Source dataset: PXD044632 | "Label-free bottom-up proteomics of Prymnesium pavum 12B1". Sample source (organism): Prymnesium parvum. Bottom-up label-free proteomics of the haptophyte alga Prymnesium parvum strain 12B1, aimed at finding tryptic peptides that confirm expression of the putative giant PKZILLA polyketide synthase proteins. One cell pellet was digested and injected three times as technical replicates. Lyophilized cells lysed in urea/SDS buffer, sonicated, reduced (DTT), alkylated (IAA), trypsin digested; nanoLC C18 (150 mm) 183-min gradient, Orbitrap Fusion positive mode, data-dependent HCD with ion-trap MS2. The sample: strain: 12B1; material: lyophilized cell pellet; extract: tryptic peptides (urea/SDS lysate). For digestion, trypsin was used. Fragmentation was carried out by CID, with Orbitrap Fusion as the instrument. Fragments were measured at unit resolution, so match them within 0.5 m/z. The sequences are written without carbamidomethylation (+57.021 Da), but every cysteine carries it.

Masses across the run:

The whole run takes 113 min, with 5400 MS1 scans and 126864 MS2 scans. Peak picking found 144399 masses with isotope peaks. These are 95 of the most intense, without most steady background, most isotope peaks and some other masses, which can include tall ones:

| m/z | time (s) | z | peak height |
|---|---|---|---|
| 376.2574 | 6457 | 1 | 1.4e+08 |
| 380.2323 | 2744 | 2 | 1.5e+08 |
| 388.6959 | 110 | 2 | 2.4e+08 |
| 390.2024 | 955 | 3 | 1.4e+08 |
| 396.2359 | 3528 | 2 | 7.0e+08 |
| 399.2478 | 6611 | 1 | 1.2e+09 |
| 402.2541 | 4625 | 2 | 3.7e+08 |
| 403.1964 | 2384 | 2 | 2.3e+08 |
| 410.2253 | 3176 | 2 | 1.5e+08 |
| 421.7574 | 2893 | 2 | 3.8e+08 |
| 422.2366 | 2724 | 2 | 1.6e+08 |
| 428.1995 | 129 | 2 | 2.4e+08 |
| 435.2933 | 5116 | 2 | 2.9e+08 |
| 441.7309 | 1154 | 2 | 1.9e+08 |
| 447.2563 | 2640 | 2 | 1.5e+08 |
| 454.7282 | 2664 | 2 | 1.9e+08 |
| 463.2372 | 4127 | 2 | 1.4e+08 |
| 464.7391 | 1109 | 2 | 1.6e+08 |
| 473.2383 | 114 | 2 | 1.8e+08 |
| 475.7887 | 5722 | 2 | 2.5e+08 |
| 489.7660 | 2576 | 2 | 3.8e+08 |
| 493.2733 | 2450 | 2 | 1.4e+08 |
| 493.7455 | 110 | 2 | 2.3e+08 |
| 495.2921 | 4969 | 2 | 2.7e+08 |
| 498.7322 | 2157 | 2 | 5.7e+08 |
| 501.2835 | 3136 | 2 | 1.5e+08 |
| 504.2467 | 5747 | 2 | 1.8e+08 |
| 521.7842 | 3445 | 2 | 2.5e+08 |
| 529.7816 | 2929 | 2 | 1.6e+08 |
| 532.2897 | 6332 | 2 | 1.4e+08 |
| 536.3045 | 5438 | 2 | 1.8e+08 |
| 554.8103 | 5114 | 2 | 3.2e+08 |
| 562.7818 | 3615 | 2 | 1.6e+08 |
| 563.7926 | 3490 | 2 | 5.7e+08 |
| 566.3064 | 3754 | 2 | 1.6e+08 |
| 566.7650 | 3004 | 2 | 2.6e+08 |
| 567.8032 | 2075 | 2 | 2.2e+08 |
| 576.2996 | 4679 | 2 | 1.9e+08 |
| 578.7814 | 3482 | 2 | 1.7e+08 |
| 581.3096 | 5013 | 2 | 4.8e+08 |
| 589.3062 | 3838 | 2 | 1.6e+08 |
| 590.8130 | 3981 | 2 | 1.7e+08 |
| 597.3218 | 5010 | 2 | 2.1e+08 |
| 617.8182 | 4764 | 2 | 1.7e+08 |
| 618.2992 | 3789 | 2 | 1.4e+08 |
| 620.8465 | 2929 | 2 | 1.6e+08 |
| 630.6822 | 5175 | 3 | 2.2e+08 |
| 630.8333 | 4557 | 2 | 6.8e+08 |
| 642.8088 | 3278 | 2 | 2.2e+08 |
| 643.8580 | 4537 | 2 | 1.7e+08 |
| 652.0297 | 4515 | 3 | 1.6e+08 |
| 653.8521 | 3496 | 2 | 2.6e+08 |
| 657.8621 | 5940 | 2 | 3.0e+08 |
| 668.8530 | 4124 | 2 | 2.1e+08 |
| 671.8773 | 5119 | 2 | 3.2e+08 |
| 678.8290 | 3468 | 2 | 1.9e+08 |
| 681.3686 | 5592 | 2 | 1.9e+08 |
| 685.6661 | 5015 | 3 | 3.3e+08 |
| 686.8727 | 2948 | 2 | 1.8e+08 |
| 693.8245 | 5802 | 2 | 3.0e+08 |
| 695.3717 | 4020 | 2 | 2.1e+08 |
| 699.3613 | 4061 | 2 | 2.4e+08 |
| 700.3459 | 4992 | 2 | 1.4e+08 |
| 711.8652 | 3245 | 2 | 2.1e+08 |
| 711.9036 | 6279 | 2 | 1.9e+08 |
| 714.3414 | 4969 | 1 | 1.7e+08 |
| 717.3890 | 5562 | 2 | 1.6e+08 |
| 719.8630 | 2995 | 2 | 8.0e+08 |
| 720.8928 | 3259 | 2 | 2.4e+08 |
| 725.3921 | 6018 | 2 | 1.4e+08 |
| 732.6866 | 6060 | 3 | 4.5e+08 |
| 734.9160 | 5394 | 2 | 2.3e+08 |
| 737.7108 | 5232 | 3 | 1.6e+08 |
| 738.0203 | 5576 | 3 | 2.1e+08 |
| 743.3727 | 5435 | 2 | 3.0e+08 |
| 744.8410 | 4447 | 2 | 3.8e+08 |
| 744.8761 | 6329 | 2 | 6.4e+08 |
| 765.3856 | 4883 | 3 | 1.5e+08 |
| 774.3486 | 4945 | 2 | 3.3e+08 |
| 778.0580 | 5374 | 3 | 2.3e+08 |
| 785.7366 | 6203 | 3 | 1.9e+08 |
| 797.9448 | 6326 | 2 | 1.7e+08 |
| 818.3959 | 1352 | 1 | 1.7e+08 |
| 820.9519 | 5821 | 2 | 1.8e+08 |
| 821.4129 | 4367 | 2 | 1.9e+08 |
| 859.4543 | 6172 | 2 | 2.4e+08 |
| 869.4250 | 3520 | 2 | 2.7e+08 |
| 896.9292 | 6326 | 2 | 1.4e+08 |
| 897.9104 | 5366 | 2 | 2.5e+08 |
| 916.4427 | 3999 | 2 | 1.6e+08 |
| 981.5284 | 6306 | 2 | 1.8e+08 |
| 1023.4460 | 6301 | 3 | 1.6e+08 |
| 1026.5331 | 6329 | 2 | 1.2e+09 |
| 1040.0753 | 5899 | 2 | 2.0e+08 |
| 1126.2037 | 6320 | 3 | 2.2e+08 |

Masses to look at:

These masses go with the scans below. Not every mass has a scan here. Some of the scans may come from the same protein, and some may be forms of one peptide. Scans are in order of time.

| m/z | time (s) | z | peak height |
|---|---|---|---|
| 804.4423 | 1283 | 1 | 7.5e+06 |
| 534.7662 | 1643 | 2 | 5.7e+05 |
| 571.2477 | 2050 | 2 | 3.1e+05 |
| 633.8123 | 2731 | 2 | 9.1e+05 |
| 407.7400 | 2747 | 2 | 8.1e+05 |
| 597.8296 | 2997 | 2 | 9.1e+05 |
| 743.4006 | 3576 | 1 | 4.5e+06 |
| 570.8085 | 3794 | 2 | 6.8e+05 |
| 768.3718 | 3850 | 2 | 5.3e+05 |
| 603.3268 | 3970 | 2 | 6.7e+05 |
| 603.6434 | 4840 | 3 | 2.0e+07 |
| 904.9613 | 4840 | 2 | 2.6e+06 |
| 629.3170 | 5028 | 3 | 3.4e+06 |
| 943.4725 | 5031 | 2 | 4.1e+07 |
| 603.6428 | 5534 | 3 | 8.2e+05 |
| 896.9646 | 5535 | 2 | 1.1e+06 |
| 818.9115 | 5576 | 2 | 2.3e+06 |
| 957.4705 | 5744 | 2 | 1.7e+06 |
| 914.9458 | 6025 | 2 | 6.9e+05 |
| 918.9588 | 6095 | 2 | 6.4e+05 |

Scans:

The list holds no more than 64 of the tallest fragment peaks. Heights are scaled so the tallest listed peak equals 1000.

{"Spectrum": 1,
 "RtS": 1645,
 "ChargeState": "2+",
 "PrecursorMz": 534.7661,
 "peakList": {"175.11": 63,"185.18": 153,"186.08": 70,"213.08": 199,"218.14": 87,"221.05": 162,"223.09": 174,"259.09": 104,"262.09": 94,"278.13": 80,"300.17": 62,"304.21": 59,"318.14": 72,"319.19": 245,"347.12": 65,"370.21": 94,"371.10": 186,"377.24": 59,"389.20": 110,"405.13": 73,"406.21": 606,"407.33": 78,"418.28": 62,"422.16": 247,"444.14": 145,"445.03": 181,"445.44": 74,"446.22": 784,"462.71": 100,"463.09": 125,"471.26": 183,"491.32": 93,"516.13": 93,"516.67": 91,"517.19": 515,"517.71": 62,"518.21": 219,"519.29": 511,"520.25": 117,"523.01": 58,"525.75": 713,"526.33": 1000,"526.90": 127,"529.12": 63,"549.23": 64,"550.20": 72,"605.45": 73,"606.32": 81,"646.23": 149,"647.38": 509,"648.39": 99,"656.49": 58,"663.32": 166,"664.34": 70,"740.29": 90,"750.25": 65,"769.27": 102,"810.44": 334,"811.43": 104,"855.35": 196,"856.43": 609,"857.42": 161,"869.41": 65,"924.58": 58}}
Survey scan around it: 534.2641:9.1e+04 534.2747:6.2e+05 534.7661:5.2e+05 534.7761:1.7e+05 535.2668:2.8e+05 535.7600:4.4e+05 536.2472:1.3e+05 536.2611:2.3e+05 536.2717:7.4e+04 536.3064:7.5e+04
Labelled peaks: 218.14 y(2), 259.09 b(3), 319.19 y(3), 389.20 y(4)-NH3, 405.13 b(4)-NH3, 406.21 y(4), 407.33 y(4) isotope, 422.16 b(4), 462.71 y(8)++, 491.32 y(9)++, 519.29 y(5), 520.25 y(5) isotope, 525.75 parent-H2O++, 550.20 b(5), 646.23 b(6)-NH3, 647.38 y(6), 648.39 y(6) isotope, 663.32 b(6), 664.34 b(6) isotope, 750.25 b(7), 810.44 y(7), 811.43 y(7) isotope, 924.58 y(8)
Candidate sequences:
- SGNYQLSTAK [almost certain, 99%]

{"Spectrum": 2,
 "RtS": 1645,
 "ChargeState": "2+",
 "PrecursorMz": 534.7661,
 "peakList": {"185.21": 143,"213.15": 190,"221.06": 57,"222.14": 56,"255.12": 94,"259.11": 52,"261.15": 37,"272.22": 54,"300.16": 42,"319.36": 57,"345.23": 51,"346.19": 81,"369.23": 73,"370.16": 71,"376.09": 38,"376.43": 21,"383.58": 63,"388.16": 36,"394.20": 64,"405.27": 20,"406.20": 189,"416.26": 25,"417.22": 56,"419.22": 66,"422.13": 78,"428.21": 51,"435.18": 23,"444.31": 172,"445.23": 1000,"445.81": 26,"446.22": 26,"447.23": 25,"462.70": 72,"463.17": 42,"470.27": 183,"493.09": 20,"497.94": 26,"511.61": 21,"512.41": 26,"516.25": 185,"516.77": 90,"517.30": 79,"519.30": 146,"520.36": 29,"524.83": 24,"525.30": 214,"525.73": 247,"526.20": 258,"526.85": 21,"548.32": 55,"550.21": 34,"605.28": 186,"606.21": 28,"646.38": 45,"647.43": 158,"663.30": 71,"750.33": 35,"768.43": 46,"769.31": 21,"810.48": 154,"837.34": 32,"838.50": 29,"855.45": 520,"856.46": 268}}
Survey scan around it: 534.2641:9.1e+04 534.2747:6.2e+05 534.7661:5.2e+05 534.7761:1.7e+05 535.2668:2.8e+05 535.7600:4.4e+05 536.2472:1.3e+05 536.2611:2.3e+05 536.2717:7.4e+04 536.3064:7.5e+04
The same precursor as scan 1 and at about the same time. Recurring here: that scan's b(4), b(5), b(6), b(7), y(4), y(5), y(6) and y(7).
Labelled peaks: 259.11 b(3), 394.20 a(4), 406.20 y(4), 422.13 b(4), 519.30 y(5), 520.36 y(5) isotope, 525.73 parent-H2O++, 550.21 b(5), 647.43 y(6), 663.30 b(6), 750.33 b(7), 810.48 y(7)
Candidate sequences:
- SGNYQLSTAK [almost certain, 99%]

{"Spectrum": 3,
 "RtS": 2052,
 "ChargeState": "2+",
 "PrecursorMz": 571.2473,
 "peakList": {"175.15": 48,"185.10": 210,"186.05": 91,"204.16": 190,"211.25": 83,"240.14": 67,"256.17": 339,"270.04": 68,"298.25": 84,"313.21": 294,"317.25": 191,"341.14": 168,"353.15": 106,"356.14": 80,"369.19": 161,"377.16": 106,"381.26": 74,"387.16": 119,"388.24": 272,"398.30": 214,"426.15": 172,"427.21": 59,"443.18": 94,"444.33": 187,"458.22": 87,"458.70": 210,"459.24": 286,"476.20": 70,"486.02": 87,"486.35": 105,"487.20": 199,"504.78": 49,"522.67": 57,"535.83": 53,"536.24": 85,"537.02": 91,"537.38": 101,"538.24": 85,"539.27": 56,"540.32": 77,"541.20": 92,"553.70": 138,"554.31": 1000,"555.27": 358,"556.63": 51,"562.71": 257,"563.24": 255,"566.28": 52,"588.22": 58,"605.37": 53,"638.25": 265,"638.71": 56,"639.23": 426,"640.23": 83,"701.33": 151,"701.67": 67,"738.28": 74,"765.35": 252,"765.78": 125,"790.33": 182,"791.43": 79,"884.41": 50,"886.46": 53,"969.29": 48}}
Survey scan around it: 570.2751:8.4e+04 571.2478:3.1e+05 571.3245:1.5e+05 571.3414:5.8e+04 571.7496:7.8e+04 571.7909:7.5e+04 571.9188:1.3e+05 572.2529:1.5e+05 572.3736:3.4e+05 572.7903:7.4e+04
Labelled peaks: 175.15 y(1), 240.14 b(2)-H2O, 369.19 y(6)++, 377.16 y(3) or a(3), 387.16 b(3)-H2O, 388.24 b(3)-NH3, 476.20 a(4), 486.35 b(4)-H2O, 487.20 b(4)-NH3, 537.38 y(4), 588.22 b(5)-NH3, 605.37 b(5), 638.25 y(5), 765.35 b(6), 884.41 y(7)
Candidate sequences:
- EQFVTCSDR [highly likely, 95%]

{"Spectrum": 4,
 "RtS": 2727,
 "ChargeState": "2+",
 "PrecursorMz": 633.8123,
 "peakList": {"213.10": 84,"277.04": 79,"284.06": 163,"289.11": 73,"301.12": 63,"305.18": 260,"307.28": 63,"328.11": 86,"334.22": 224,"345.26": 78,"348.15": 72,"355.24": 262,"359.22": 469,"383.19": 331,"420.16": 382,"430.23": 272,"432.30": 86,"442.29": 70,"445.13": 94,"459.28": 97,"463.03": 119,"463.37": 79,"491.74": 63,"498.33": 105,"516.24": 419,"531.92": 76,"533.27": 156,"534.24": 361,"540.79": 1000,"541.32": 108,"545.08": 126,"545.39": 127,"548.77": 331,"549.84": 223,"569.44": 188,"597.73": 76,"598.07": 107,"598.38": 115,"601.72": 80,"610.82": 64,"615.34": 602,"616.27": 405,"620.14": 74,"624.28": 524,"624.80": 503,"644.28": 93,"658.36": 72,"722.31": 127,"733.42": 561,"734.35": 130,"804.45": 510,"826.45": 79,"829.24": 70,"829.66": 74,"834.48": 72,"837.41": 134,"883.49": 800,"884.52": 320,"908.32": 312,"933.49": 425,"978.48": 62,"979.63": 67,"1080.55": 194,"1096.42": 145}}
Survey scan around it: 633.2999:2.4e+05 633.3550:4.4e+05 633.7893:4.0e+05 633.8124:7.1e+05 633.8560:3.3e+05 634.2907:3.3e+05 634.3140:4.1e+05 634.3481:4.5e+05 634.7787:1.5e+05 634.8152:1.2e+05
Labelled peaks: no assignments
Candidate sequences: no peptide assigned

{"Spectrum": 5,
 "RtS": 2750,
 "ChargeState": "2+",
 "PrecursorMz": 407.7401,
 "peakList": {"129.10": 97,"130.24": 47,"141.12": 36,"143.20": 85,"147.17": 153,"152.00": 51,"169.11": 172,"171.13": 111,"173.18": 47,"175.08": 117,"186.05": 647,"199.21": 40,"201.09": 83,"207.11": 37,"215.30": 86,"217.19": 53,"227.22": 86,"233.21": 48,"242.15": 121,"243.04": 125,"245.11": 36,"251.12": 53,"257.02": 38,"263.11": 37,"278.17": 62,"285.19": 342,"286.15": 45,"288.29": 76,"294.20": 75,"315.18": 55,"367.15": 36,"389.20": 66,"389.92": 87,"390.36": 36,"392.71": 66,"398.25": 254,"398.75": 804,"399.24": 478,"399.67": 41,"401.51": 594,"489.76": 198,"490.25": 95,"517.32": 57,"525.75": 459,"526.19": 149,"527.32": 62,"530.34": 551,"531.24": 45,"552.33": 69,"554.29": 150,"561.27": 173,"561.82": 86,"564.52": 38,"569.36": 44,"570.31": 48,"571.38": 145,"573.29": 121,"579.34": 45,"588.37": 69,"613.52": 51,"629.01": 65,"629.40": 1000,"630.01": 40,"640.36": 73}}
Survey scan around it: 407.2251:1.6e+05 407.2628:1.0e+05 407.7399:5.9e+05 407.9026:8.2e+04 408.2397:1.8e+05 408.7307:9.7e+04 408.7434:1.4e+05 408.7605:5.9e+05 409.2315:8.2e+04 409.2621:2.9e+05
Labelled peaks: 169.11 b(2)-NH3, 175.08 y(1), 186.05 b(2), 285.19 b(3), 288.29 y(2), 398.75 parent-H2O++, 527.32 b(5), 530.34 y(4), 531.24 y(4) isotope, 629.40 y(5), 640.36 b(6)
Candidate sequences:
- GQVELLR [more likely than not, 80%]

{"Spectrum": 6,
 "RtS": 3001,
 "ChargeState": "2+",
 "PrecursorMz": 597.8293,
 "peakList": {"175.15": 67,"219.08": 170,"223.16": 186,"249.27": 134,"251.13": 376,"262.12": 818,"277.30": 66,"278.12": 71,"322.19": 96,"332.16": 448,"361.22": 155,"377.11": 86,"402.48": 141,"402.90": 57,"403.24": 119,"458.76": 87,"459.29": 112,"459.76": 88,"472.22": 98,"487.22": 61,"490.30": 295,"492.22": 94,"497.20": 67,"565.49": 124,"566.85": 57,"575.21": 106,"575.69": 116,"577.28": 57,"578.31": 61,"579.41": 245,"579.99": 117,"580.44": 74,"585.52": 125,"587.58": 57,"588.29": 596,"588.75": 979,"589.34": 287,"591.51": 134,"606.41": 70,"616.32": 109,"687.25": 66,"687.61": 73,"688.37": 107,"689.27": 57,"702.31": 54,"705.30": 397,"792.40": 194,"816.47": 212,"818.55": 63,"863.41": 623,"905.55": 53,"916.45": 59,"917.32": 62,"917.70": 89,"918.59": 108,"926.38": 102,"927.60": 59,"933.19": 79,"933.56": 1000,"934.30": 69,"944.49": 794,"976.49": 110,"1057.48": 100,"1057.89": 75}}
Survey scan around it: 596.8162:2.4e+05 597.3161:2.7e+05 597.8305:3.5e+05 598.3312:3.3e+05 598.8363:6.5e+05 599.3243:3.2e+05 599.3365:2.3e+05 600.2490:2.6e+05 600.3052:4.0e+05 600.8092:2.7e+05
Labelled peaks: 175.15 y(1), 223.16 a(2), 251.13 b(2), 262.12 y(2), 361.22 b(3)-H2O, 377.11 y(3), 472.22 y(4)-H2O, 490.30 y(4), 578.31 a(5), 588.75 parent-H2O++, 606.41 b(5), 688.37 b(6)-NH3, 689.27 b(6)-NH3 isotope, 702.31 y(6), 705.30 b(6), 816.47 y(7), 818.55 b(7), 905.55 a(8), 916.45 b(8)-NH3, 933.56 b(8), 944.49 y(8), 1057.48 y(9)
Candidate sequences:
- HLQNLVLDSR [almost certain, 99%]

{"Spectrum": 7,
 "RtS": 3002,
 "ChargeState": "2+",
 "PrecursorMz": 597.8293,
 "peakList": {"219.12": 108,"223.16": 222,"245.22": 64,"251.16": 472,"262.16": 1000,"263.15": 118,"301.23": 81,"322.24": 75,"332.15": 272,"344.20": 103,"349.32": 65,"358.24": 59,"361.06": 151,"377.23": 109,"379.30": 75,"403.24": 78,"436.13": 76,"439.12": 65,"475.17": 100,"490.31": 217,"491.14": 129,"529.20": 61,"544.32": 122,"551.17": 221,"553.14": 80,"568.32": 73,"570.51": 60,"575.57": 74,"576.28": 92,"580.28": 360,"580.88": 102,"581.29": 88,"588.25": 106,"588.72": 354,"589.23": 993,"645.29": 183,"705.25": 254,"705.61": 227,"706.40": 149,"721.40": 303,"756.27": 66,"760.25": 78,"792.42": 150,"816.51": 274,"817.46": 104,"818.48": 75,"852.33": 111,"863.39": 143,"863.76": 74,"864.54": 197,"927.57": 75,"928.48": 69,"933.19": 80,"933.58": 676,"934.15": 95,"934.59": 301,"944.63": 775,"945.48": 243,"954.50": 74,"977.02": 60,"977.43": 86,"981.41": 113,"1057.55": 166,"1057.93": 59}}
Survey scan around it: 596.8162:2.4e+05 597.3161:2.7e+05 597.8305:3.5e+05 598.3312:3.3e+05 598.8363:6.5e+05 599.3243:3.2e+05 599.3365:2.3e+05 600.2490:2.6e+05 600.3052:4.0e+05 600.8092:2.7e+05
Same precursor as scan 6 and at about the same time. Shared peaks include that scan's b(6), b(8), y(2), y(3), y(4), y(7), y(8) and y(9).
Labelled peaks: 223.16 a(2), 245.22 y(2)-NH3, 251.16 b(2), 262.16 y(2), 377.23 y(3), 379.30 b(3), 475.17 b(4)-H2O, 490.31 y(4), 588.25 b(5)-H2O, 588.72 parent-H2O++, 705.25 b(6), 816.51 y(7), 817.46 y(7) isotope, 927.57 y(8)-NH3, 933.58 b(8), 944.63 y(8), 945.48 y(8) isotope, 1057.55 y(9)
Candidate sequences:
- HLQNLVLDSR [almost certain, 99%]

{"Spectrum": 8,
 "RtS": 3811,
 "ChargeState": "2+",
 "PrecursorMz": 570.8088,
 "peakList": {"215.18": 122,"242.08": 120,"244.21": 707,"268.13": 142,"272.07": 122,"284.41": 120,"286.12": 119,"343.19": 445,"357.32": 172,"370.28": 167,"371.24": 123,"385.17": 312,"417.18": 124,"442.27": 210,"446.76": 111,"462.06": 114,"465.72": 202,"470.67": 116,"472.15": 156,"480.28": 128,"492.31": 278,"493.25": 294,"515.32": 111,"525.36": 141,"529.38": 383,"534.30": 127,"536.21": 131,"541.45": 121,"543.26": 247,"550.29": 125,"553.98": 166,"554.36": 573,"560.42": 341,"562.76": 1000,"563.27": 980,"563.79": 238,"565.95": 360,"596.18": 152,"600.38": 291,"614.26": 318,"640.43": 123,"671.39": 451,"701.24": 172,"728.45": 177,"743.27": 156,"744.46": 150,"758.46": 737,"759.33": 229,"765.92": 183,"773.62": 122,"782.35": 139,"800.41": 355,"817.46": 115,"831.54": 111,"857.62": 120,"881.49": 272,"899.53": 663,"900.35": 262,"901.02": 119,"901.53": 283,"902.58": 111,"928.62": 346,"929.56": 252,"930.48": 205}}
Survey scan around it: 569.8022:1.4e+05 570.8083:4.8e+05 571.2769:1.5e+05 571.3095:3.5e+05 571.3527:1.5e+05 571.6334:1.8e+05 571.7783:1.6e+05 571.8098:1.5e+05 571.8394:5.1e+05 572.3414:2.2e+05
Labelled peaks: 242.08 b(2), 554.36 b(5), 743.27 y(5), 800.41 y(6), 831.54 b(7), 899.53 y(7), 900.35 y(7) isotope
Candidate sequences:
- QLVGRYNYK [less likely, 35%]
- WTAAAPPSLAR [less likely, 30%]

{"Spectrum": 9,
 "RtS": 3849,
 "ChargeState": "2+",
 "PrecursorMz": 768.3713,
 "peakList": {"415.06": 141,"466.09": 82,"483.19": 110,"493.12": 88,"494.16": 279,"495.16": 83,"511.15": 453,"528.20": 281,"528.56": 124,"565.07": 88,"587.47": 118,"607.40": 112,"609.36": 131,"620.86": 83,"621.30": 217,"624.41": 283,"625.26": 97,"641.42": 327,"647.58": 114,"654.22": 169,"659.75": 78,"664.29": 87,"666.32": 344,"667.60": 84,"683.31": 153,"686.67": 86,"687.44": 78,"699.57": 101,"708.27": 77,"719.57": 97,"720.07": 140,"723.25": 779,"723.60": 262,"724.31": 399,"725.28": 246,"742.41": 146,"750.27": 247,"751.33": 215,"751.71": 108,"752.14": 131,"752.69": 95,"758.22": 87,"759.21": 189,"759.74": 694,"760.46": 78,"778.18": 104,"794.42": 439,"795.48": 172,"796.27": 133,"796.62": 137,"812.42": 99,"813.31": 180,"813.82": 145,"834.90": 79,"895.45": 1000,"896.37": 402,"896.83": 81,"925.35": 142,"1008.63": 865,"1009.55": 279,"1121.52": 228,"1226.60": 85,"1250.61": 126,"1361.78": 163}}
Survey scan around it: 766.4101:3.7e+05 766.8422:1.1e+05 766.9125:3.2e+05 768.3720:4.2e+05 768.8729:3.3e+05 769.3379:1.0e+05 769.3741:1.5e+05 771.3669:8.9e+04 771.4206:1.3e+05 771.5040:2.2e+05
Labelled peaks: 415.06 b(4), 494.16 y(4), 495.16 y(4) isotope, 511.15 b(5)-NH3, 528.20 b(5), 609.36 y(5), 624.41 b(6)-NH3, 625.26 b(6)-NH3 isotope, 641.42 b(6), 666.32 y(6), 723.25 y(7), 742.41 b(7), 759.74 parent-H2O++, 794.42 y(8), 813.31 b(8), 895.45 y(9), 896.37 y(9) isotope, 1008.63 y(10), 1009.55 y(10) isotope, 1121.52 y(11), 1250.61 y(12), 1361.78 b(14)
Candidate sequences:
- NGNEIITAGGDGYVR [almost certain, 99%]

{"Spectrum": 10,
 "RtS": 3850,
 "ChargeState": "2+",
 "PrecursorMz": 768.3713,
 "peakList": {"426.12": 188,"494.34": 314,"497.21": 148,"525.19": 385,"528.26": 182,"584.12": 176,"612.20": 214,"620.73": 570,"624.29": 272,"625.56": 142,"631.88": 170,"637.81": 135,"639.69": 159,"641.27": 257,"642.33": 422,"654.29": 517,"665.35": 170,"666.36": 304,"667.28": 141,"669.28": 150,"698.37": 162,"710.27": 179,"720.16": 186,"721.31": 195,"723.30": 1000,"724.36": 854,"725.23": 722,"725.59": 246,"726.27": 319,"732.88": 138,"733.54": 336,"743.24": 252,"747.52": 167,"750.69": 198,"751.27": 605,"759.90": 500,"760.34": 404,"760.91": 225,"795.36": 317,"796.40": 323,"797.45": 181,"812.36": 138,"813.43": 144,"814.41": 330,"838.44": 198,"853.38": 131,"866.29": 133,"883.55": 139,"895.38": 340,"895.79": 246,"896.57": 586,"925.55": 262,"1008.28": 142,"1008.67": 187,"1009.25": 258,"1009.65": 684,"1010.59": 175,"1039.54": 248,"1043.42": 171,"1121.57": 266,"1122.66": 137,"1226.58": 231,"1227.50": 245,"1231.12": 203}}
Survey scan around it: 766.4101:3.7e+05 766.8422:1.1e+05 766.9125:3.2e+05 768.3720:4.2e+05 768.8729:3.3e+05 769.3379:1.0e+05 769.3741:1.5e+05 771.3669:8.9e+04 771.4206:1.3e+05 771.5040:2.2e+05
Same precursor as scan 9 and at about the same time. The peaks in common include that scan's b(5), b(6), b(8), y(4), y(6), y(7), y(9) and y(11).
Labelled peaks: 494.34 y(4), 528.26 b(5), 624.29 b(6)-NH3, 641.27 b(6), 666.36 y(6), 667.28 y(6) isotope, 723.30 y(7), 760.34 parent-NH3++, 795.36 b(8)-H2O, 796.40 b(8)-NH3, 797.45 b(8)-NH3 isotope, 813.43 b(8), 853.38 b(9)-NH3, 895.38 y(9), 1121.57 y(11), 1122.66 y(11) isotope
Candidate sequences:
- NGNEIITAGGDGYVR [almost certain, 99%]

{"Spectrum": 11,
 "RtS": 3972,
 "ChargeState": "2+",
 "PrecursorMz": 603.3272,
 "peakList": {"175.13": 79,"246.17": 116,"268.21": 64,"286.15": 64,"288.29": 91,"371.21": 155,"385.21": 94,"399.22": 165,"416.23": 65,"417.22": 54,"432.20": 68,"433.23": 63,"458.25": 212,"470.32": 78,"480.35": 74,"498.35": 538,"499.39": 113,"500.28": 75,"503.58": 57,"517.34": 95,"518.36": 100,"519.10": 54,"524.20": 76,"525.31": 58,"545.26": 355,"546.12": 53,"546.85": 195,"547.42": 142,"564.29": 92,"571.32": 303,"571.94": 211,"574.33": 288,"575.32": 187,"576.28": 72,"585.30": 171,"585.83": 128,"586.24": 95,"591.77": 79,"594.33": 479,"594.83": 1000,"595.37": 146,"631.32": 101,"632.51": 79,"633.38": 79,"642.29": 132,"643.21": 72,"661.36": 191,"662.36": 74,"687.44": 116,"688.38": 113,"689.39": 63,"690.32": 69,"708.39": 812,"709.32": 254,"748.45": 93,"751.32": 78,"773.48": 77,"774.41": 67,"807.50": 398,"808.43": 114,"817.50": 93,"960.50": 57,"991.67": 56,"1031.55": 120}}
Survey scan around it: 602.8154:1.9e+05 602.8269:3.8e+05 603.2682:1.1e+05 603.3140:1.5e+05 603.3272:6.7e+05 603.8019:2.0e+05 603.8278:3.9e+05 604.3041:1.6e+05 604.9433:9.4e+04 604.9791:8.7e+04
Labelled peaks: 175.13 y(1), 246.17 y(2), 268.21 b(3)-H2O, 286.15 b(3), 371.21 a(4), 399.22 b(4), 458.25 y(4), 470.32 a(5), 480.35 b(5)-H2O, 498.35 b(5), 499.39 b(5) isotope, 545.26 y(5), 546.12 y(5) isotope, 546.85 y(10)++, 594.33 parent-H2O++, 661.36 b(6), 662.36 b(6) isotope, 690.32 y(6)-H2O, 708.39 y(6), 709.32 y(6) isotope, 748.45 b(7), 807.50 y(7), 808.43 y(7) isotope, 817.50 a(8), 960.50 b(9), 991.67 y(9), 1031.55 b(10)
Candidate sequences:
- ITALVYSPDAR [almost certain, 99%]

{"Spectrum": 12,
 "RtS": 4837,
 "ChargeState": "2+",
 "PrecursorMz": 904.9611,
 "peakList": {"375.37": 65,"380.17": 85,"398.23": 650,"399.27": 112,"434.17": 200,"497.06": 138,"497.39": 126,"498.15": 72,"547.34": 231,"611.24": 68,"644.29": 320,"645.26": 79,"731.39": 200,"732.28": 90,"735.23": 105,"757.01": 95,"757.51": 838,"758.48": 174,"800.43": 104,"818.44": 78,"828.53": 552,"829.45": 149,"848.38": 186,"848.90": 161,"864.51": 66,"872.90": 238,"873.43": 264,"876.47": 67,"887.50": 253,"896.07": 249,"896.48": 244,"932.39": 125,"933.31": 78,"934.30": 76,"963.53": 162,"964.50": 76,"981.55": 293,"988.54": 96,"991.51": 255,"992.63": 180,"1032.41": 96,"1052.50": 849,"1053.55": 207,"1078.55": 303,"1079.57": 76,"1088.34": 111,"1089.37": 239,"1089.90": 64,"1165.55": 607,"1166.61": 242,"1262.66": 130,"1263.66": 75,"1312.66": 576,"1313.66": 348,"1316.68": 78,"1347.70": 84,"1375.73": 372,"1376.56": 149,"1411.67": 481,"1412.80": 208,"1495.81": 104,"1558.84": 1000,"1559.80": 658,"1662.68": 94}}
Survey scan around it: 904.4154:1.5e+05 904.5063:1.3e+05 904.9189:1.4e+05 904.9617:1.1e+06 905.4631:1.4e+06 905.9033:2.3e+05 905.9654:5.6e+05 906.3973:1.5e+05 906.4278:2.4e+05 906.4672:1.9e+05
Labelled peaks: 380.17 b(3)-H2O, 398.23 b(3), 399.27 b(3) isotope, 434.17 y(4), 497.39 b(4), 547.34 y(5), 644.29 b(5), 645.26 b(5) isotope, 731.39 b(6), 732.28 b(6) isotope, 757.51 y(7), 758.48 y(7) isotope, 800.43 b(7)-H2O, 818.44 b(7), 828.53 y(8), 829.45 y(8) isotope, 848.38 y(15)++, 896.07 parent-H2O++, 963.53 b(8)-H2O, 964.50 b(8)-H2O isotope, 981.55 b(8), 991.51 y(9), 992.63 y(9) isotope, 1052.50 b(9), 1053.55 b(9) isotope, 1078.55 y(10), 1079.57 y(10) isotope, 1165.55 y(11), 1166.61 y(11) isotope, 1262.66 b(11), 1263.66 b(11) isotope, 1312.66 y(12), 1313.66 y(12) isotope, 1347.70 a(12), 1375.73 b(12), 1376.56 b(12) isotope, 1411.67 y(13), 1412.80 y(13) isotope, 1558.84 y(14), 1559.80 y(14) isotope
Candidate sequences:
- IHFVM[Oxidation]SSYAPIISAEK [almost certain, 99%]

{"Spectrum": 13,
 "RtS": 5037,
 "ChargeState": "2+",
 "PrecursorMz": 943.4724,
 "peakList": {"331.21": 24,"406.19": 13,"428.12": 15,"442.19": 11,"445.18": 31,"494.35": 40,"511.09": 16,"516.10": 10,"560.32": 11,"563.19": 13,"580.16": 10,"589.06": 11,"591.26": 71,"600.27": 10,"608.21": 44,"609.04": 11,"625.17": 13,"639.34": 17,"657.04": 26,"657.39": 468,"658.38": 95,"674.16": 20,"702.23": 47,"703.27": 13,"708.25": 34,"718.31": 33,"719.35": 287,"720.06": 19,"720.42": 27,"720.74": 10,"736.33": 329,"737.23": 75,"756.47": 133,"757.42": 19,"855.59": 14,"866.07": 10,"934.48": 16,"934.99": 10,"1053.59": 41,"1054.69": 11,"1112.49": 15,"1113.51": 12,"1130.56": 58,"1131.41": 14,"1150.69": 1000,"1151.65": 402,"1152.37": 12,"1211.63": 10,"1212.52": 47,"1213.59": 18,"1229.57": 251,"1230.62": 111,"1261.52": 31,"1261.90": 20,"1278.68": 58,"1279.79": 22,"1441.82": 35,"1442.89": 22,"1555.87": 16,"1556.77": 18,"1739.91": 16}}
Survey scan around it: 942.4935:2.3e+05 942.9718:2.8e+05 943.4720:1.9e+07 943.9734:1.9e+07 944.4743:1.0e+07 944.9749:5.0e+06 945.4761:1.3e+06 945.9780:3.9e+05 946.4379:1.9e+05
Labelled peaks: 445.18 b(4), 560.32 y(6), 591.26 b(5)-NH3, 608.21 b(5), 609.04 b(5) isotope, 657.39 y(7), 658.38 y(7) isotope, 708.25 a(6), 718.31 b(6)-H2O, 719.35 b(6)-NH3, 736.33 b(6), 737.23 b(6) isotope, 756.47 y(8), 757.42 y(8) isotope, 1053.59 y(11), 1054.69 y(11) isotope, 1130.56 b(10), 1131.41 b(10) isotope, 1150.69 y(12), 1151.65 y(12) isotope, 1211.63 b(11)-H2O, 1212.52 b(11)-NH3, 1213.59 b(11)-NH3 isotope, 1229.57 b(11), 1230.62 b(11) isotope, 1278.68 y(13), 1279.79 y(13) isotope, 1441.82 y(14), 1442.89 y(14) isotope
Candidate sequences:
- CGINYQPPTVVPGGDLAK [almost certain, 99%]

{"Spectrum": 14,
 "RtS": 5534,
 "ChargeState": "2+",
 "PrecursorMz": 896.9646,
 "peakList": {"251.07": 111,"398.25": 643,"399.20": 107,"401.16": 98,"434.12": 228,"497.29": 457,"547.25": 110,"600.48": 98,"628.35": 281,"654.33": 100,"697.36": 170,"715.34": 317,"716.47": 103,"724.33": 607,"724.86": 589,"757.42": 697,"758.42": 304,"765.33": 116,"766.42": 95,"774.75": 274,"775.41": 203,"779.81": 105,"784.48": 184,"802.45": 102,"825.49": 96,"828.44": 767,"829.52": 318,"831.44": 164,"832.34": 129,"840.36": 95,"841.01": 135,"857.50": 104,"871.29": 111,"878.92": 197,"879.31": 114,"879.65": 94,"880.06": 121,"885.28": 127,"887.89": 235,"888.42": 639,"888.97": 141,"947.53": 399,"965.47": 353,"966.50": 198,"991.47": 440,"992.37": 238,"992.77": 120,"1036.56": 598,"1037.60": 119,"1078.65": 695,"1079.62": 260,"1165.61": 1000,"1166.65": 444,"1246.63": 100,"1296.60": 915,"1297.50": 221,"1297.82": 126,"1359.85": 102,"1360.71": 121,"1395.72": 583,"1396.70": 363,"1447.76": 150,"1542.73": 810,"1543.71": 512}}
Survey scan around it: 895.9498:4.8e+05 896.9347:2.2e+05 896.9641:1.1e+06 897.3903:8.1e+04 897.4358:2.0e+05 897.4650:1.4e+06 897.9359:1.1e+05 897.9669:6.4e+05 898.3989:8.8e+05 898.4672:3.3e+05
Against scan 12, this peptide measures about 15.99 Da lighter. Recurring here: scan 12's b(4), y(4), y(5), y(7), y(8), y(9), y(10) and y(11). Moved by the same mass: that scan's b(5) to 628.35, b(6) to 715.34, b(7) to 802.45, b(8) to 965.47, b(9) to 1036.56.
Labelled peaks: 251.07 b(2), 398.25 b(3), 399.20 b(3) isotope, 434.12 y(4), 497.29 b(4), 547.25 y(5), 628.35 b(5), 697.36 b(6)-H2O, 715.34 b(6), 716.47 b(6) isotope, 757.42 y(7), 758.42 y(7) isotope, 784.48 b(7)-H2O, 802.45 b(7), 828.44 y(8), 829.52 y(8) isotope, 831.44 y(15)-H2O++, 840.36 y(15)++, 888.42 parent-H2O++, 947.53 b(8)-H2O, 965.47 b(8), 966.50 b(8) isotope, 991.47 y(9), 992.37 y(9) isotope, 1036.56 b(9), 1037.60 b(9) isotope, 1078.65 y(10), 1079.62 y(10) isotope, 1165.61 y(11), 1166.65 y(11) isotope, 1246.63 b(11), 1296.60 y(12), 1297.50 y(12) isotope, 1359.85 b(12), 1395.72 y(13), 1396.70 y(13) isotope, 1542.73 y(14), 1543.71 y(14) isotope
Candidate sequences:
- IHFVMSSYAPIISAEK [almost certain, 99%]

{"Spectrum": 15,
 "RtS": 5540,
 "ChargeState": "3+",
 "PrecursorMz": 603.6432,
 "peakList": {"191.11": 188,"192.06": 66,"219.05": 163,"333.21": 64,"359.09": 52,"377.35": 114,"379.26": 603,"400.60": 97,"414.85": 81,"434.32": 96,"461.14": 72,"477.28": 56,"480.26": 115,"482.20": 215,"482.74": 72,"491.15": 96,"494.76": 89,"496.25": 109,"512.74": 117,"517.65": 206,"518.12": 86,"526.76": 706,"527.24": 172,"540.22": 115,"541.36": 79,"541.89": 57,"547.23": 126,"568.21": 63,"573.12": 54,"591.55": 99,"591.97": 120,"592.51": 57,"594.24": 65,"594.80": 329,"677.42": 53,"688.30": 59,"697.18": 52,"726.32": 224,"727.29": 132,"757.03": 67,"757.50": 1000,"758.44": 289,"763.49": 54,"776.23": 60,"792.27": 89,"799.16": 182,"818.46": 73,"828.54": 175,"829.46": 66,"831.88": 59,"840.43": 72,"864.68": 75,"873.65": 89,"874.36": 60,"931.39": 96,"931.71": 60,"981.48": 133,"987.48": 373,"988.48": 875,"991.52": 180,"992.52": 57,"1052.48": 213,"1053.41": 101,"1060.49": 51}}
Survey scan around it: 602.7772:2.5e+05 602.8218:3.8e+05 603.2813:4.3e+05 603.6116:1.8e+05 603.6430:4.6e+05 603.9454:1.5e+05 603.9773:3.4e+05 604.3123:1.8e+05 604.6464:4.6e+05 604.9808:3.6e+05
Same neutral mass as scan 12, in a different charge state, but 12 min later. The peaks in common include that scan's b(7), b(8), b(9), y(4), y(5), y(7), y(8) and y(9).
Labelled peaks: 379.26 y(7)++, 414.85 y(8)++, 434.32 y(4), 482.20 b(8)-H2O++, 491.15 b(8)++, 496.25 y(9)++, 526.76 b(9)++, 540.22 y(10)++, 547.23 y(5), 688.30 b(12)++, 757.50 y(7), 758.44 y(7) isotope, 818.46 b(7), 828.54 y(8), 829.46 y(8) isotope, 831.88 b(15)++, 981.48 b(8), 991.52 y(9), 992.52 y(9) isotope, 1052.48 b(9), 1053.41 b(9) isotope
Candidate sequences:
- IHFVM[Oxidation]SSYAPIISAEK [highly likely, 90%]

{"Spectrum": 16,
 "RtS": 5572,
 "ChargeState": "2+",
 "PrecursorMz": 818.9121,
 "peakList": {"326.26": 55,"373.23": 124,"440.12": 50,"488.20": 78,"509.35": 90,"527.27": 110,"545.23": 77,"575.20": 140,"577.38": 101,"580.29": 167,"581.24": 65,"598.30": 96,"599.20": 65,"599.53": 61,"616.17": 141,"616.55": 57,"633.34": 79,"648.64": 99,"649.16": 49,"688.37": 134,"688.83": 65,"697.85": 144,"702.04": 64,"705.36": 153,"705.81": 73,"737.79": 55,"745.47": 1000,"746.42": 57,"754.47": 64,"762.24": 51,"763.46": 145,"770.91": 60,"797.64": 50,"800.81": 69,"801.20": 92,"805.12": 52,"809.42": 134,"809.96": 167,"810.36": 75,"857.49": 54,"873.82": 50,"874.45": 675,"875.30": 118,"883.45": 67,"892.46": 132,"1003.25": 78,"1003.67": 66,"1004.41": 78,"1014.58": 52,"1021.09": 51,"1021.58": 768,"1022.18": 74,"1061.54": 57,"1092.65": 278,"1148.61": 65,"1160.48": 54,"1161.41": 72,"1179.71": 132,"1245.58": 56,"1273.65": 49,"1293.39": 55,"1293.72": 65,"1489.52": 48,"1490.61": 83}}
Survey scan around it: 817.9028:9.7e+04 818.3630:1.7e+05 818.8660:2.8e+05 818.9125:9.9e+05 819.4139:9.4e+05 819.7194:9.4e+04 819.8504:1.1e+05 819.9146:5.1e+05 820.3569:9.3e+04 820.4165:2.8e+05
Labelled peaks: 326.26 b(3)-H2O, 373.23 y(7)++, 440.12 b(4)-H2O, 527.27 b(5)-H2O, 545.23 b(5), 577.38 y(5), 598.30 b(6)-H2O, 616.17 b(6), 648.64 y(6), 697.85 y(13)++, 745.47 y(7), 754.47 y(14)++, 763.46 b(7), 809.96 parent-H2O++, 857.49 y(8)-NH3, 874.45 y(8), 875.30 y(8) isotope, 892.46 b(8), 1003.67 y(9)-H2O, 1021.58 y(9), 1092.65 y(10), 1179.71 y(11), 1293.72 y(12), 1490.61 b(14)
Candidate sequences:
- EITNSAFEPASMLVK [almost certain, 99%]

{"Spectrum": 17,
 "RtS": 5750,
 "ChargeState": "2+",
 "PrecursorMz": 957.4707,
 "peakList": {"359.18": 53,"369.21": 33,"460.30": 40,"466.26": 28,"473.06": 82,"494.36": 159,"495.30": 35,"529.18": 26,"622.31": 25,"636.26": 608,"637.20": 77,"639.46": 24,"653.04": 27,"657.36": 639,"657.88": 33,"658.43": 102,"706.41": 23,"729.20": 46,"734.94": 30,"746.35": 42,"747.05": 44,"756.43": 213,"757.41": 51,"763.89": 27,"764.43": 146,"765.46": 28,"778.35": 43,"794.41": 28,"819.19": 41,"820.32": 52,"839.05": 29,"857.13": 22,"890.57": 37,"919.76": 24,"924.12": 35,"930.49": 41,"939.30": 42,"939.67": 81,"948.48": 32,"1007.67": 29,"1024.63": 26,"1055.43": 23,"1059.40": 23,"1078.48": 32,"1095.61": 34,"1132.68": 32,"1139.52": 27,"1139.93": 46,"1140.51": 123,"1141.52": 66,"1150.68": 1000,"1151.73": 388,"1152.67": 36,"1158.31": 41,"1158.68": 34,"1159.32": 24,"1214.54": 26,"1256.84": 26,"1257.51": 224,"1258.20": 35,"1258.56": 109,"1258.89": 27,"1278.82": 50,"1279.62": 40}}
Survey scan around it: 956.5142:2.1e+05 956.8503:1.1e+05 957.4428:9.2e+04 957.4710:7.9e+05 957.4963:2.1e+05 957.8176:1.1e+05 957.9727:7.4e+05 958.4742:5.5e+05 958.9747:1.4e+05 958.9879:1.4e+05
Labelled peaks: 359.18 b(3), 473.06 b(4), 636.26 b(5), 637.20 b(5) isotope, 639.46 y(7)-H2O, 657.36 y(7), 746.35 b(6)-H2O, 756.43 y(8), 757.41 y(8) isotope, 764.43 b(6), 765.46 b(6) isotope, 930.49 a(8), 939.67 y(10)-NH3, 948.48 parent-H2O++, 1059.40 b(9), 1132.68 y(12)-H2O, 1140.51 b(10)-H2O, 1150.68 y(12), 1151.73 y(12) isotope, 1158.68 b(10), 1257.51 b(11), 1278.82 y(13), 1279.62 y(13) isotope
Candidate sequences:
- [Formyl]-CGINYQPPTVVPGGDLAK [about even, 40%]

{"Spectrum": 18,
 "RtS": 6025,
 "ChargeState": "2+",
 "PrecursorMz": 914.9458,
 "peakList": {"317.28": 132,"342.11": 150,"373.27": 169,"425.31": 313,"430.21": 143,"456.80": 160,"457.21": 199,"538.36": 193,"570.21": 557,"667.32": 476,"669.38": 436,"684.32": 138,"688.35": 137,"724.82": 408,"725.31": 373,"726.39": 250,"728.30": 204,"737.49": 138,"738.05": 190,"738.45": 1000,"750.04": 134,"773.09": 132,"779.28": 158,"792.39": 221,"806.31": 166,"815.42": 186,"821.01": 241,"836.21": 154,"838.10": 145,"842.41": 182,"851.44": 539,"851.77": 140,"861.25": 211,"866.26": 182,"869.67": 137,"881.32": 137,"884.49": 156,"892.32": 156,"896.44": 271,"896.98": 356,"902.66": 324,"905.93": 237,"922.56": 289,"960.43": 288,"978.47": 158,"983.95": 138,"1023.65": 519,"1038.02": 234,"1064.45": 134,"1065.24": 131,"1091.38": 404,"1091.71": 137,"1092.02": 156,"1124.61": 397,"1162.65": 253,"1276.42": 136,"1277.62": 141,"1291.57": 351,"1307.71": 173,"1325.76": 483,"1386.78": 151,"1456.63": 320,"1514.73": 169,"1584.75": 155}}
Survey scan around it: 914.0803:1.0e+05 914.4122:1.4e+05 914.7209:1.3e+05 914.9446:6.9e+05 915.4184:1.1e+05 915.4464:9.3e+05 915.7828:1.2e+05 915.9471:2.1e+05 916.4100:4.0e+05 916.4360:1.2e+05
Labelled peaks: 373.27 b(4), 425.31 y(3), 538.36 y(4), 667.32 y(5), 688.35 b(7)-NH3, 738.45 y(6), 806.31 b(8), 851.44 y(7), 905.93 parent-H2O++, 922.56 y(8), 960.43 b(10)-H2O, 978.47 b(10), 1023.65 y(9), 1091.38 b(11), 1124.61 y(10), 1162.65 b(12), 1291.57 b(13), 1307.71 y(12)-H2O, 1325.76 y(12), 1386.78 b(14)-H2O, 1456.63 y(13)
Candidate sequences:
- AVAMMSNTTAIAELYSR [almost certain, 99%]

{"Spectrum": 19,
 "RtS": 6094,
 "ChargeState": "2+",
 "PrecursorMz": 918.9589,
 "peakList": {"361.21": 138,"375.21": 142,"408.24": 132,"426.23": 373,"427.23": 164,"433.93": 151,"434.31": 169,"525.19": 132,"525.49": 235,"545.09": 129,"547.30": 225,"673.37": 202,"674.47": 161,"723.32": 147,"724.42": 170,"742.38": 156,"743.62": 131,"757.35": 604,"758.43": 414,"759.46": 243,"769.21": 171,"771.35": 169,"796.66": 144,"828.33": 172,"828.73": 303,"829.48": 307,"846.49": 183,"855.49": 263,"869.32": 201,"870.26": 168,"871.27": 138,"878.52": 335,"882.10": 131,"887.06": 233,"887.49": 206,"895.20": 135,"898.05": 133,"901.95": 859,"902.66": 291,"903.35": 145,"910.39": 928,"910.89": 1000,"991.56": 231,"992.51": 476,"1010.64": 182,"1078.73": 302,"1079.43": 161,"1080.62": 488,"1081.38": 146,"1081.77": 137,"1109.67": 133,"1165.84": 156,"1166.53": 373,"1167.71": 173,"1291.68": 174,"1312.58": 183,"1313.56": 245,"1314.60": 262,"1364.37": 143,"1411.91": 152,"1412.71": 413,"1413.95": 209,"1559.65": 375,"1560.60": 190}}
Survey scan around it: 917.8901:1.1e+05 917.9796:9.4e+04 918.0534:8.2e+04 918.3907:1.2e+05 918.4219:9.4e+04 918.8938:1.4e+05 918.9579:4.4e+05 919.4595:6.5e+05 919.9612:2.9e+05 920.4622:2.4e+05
Relative to scan 15, this peptide measures about 28.00 Da heavier. Shared peaks include that scan's y(4), y(5), y(7) and y(8). Shifted by that mass: that scan's b(7) to 846.49, b(9) to 1080.62.
Labelled peaks: 408.24 b(3)-H2O, 426.23 b(3), 434.31 y(4), 525.49 b(4), 547.30 y(5), 757.35 y(7), 828.73 y(8), 846.49 b(7), 910.39 parent-H2O++, 910.89 parent-NH3++, 991.56 y(9) or b(8)-H2O, 1078.73 y(10), 1080.62 b(9), 1165.84 y(11), 1312.58 y(12), 1411.91 y(13)
Candidate sequences:
- [Formyl]-IHFVM[Oxidation]SSYAPIISAEK [highly likely, 85%]

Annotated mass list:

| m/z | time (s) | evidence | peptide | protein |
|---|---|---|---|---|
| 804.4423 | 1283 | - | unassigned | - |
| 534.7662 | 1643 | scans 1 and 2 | SGNYQLSTAK | Cilia- and flagella-associated protein 43 (A0AB34JPR3) |
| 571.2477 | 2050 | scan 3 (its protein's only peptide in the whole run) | EQFVTCSDR | uracil phosphoribosyltransferase (A0AB34IDQ3) (rests on one peptide) |
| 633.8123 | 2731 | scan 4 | unassigned | - |
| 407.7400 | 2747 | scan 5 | GQVELLR (uncertain) | Cilia- and flagella-associated protein 43 (A0AB34JPR3), if the peptide is right |
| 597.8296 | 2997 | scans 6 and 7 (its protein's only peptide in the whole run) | HLQNLVLDSR | DNA-directed RNA polymerases I, II, and III subunit RPABC3 (A0AB34K555) (rests on one peptide) |
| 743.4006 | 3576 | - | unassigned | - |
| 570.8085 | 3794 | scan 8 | QLVGRYNYK (only a guess) | - |
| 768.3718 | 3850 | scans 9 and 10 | NGNEIITAGGDGYVR | Cilia- and flagella-associated protein 43 (A0AB34JPR3) |
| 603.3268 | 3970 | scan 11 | ITALVYSPDAR | Cilia- and flagella-associated protein 43 (A0AB34JPR3) |
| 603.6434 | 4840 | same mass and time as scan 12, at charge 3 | IHFVM[Oxidation]SSYAPIISAEK | Tubulin alpha chain (A0AB34K1P5) |
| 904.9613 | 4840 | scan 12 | IHFVM[Oxidation]SSYAPIISAEK | Tubulin alpha chain (A0AB34K1P5) |
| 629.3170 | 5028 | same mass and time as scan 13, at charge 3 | CGINYQPPTVVPGGDLAK | Tubulin alpha chain (A0AB34K1P5) |
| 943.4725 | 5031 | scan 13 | CGINYQPPTVVPGGDLAK | Tubulin alpha chain (A0AB34K1P5) |
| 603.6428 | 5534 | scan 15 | IHFVM[Oxidation]SSYAPIISAEK | Tubulin alpha chain (A0AB34K1P5) |
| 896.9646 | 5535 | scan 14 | IHFVMSSYAPIISAEK | Tubulin alpha chain (A0AB34K1P5) |
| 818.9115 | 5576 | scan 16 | EITNSAFEPASMLVK | Tubulin alpha chain (A0AB34K1P5) |
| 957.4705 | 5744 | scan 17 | [Formyl]-CGINYQPPTVVPGGDLAK (only a guess) | Tubulin alpha chain (A0AB34K1P5), if the peptide is right |
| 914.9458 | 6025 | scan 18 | AVAMMSNTTAIAELYSR | Tubulin alpha chain (A0AB34K1P5) |
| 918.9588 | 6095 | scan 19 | [Formyl]-IHFVM[Oxidation]SSYAPIISAEK | Tubulin alpha chain (A0AB34K1P5) |

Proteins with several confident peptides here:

- Scans 1, 2, 9, 10 and 11: 3 peptides of Cilia- and flagella-associated protein 43 (AB1Y20_017796, A0AB34JPR3). These scans cover residues 277-291, 467-477 and 681-690 of its 1677 residues. Scan 5 may belong here too.
- Scans 12, 13, 14, 15, 16, 18 and 19: 4 peptides of Tubulin alpha chain (AB1Y20_015867, A0AB34K1P5). These scans cover residues 320-335, 345-359, 408-425 and 429-445 of its 506 residues. Scan 17 may belong here too.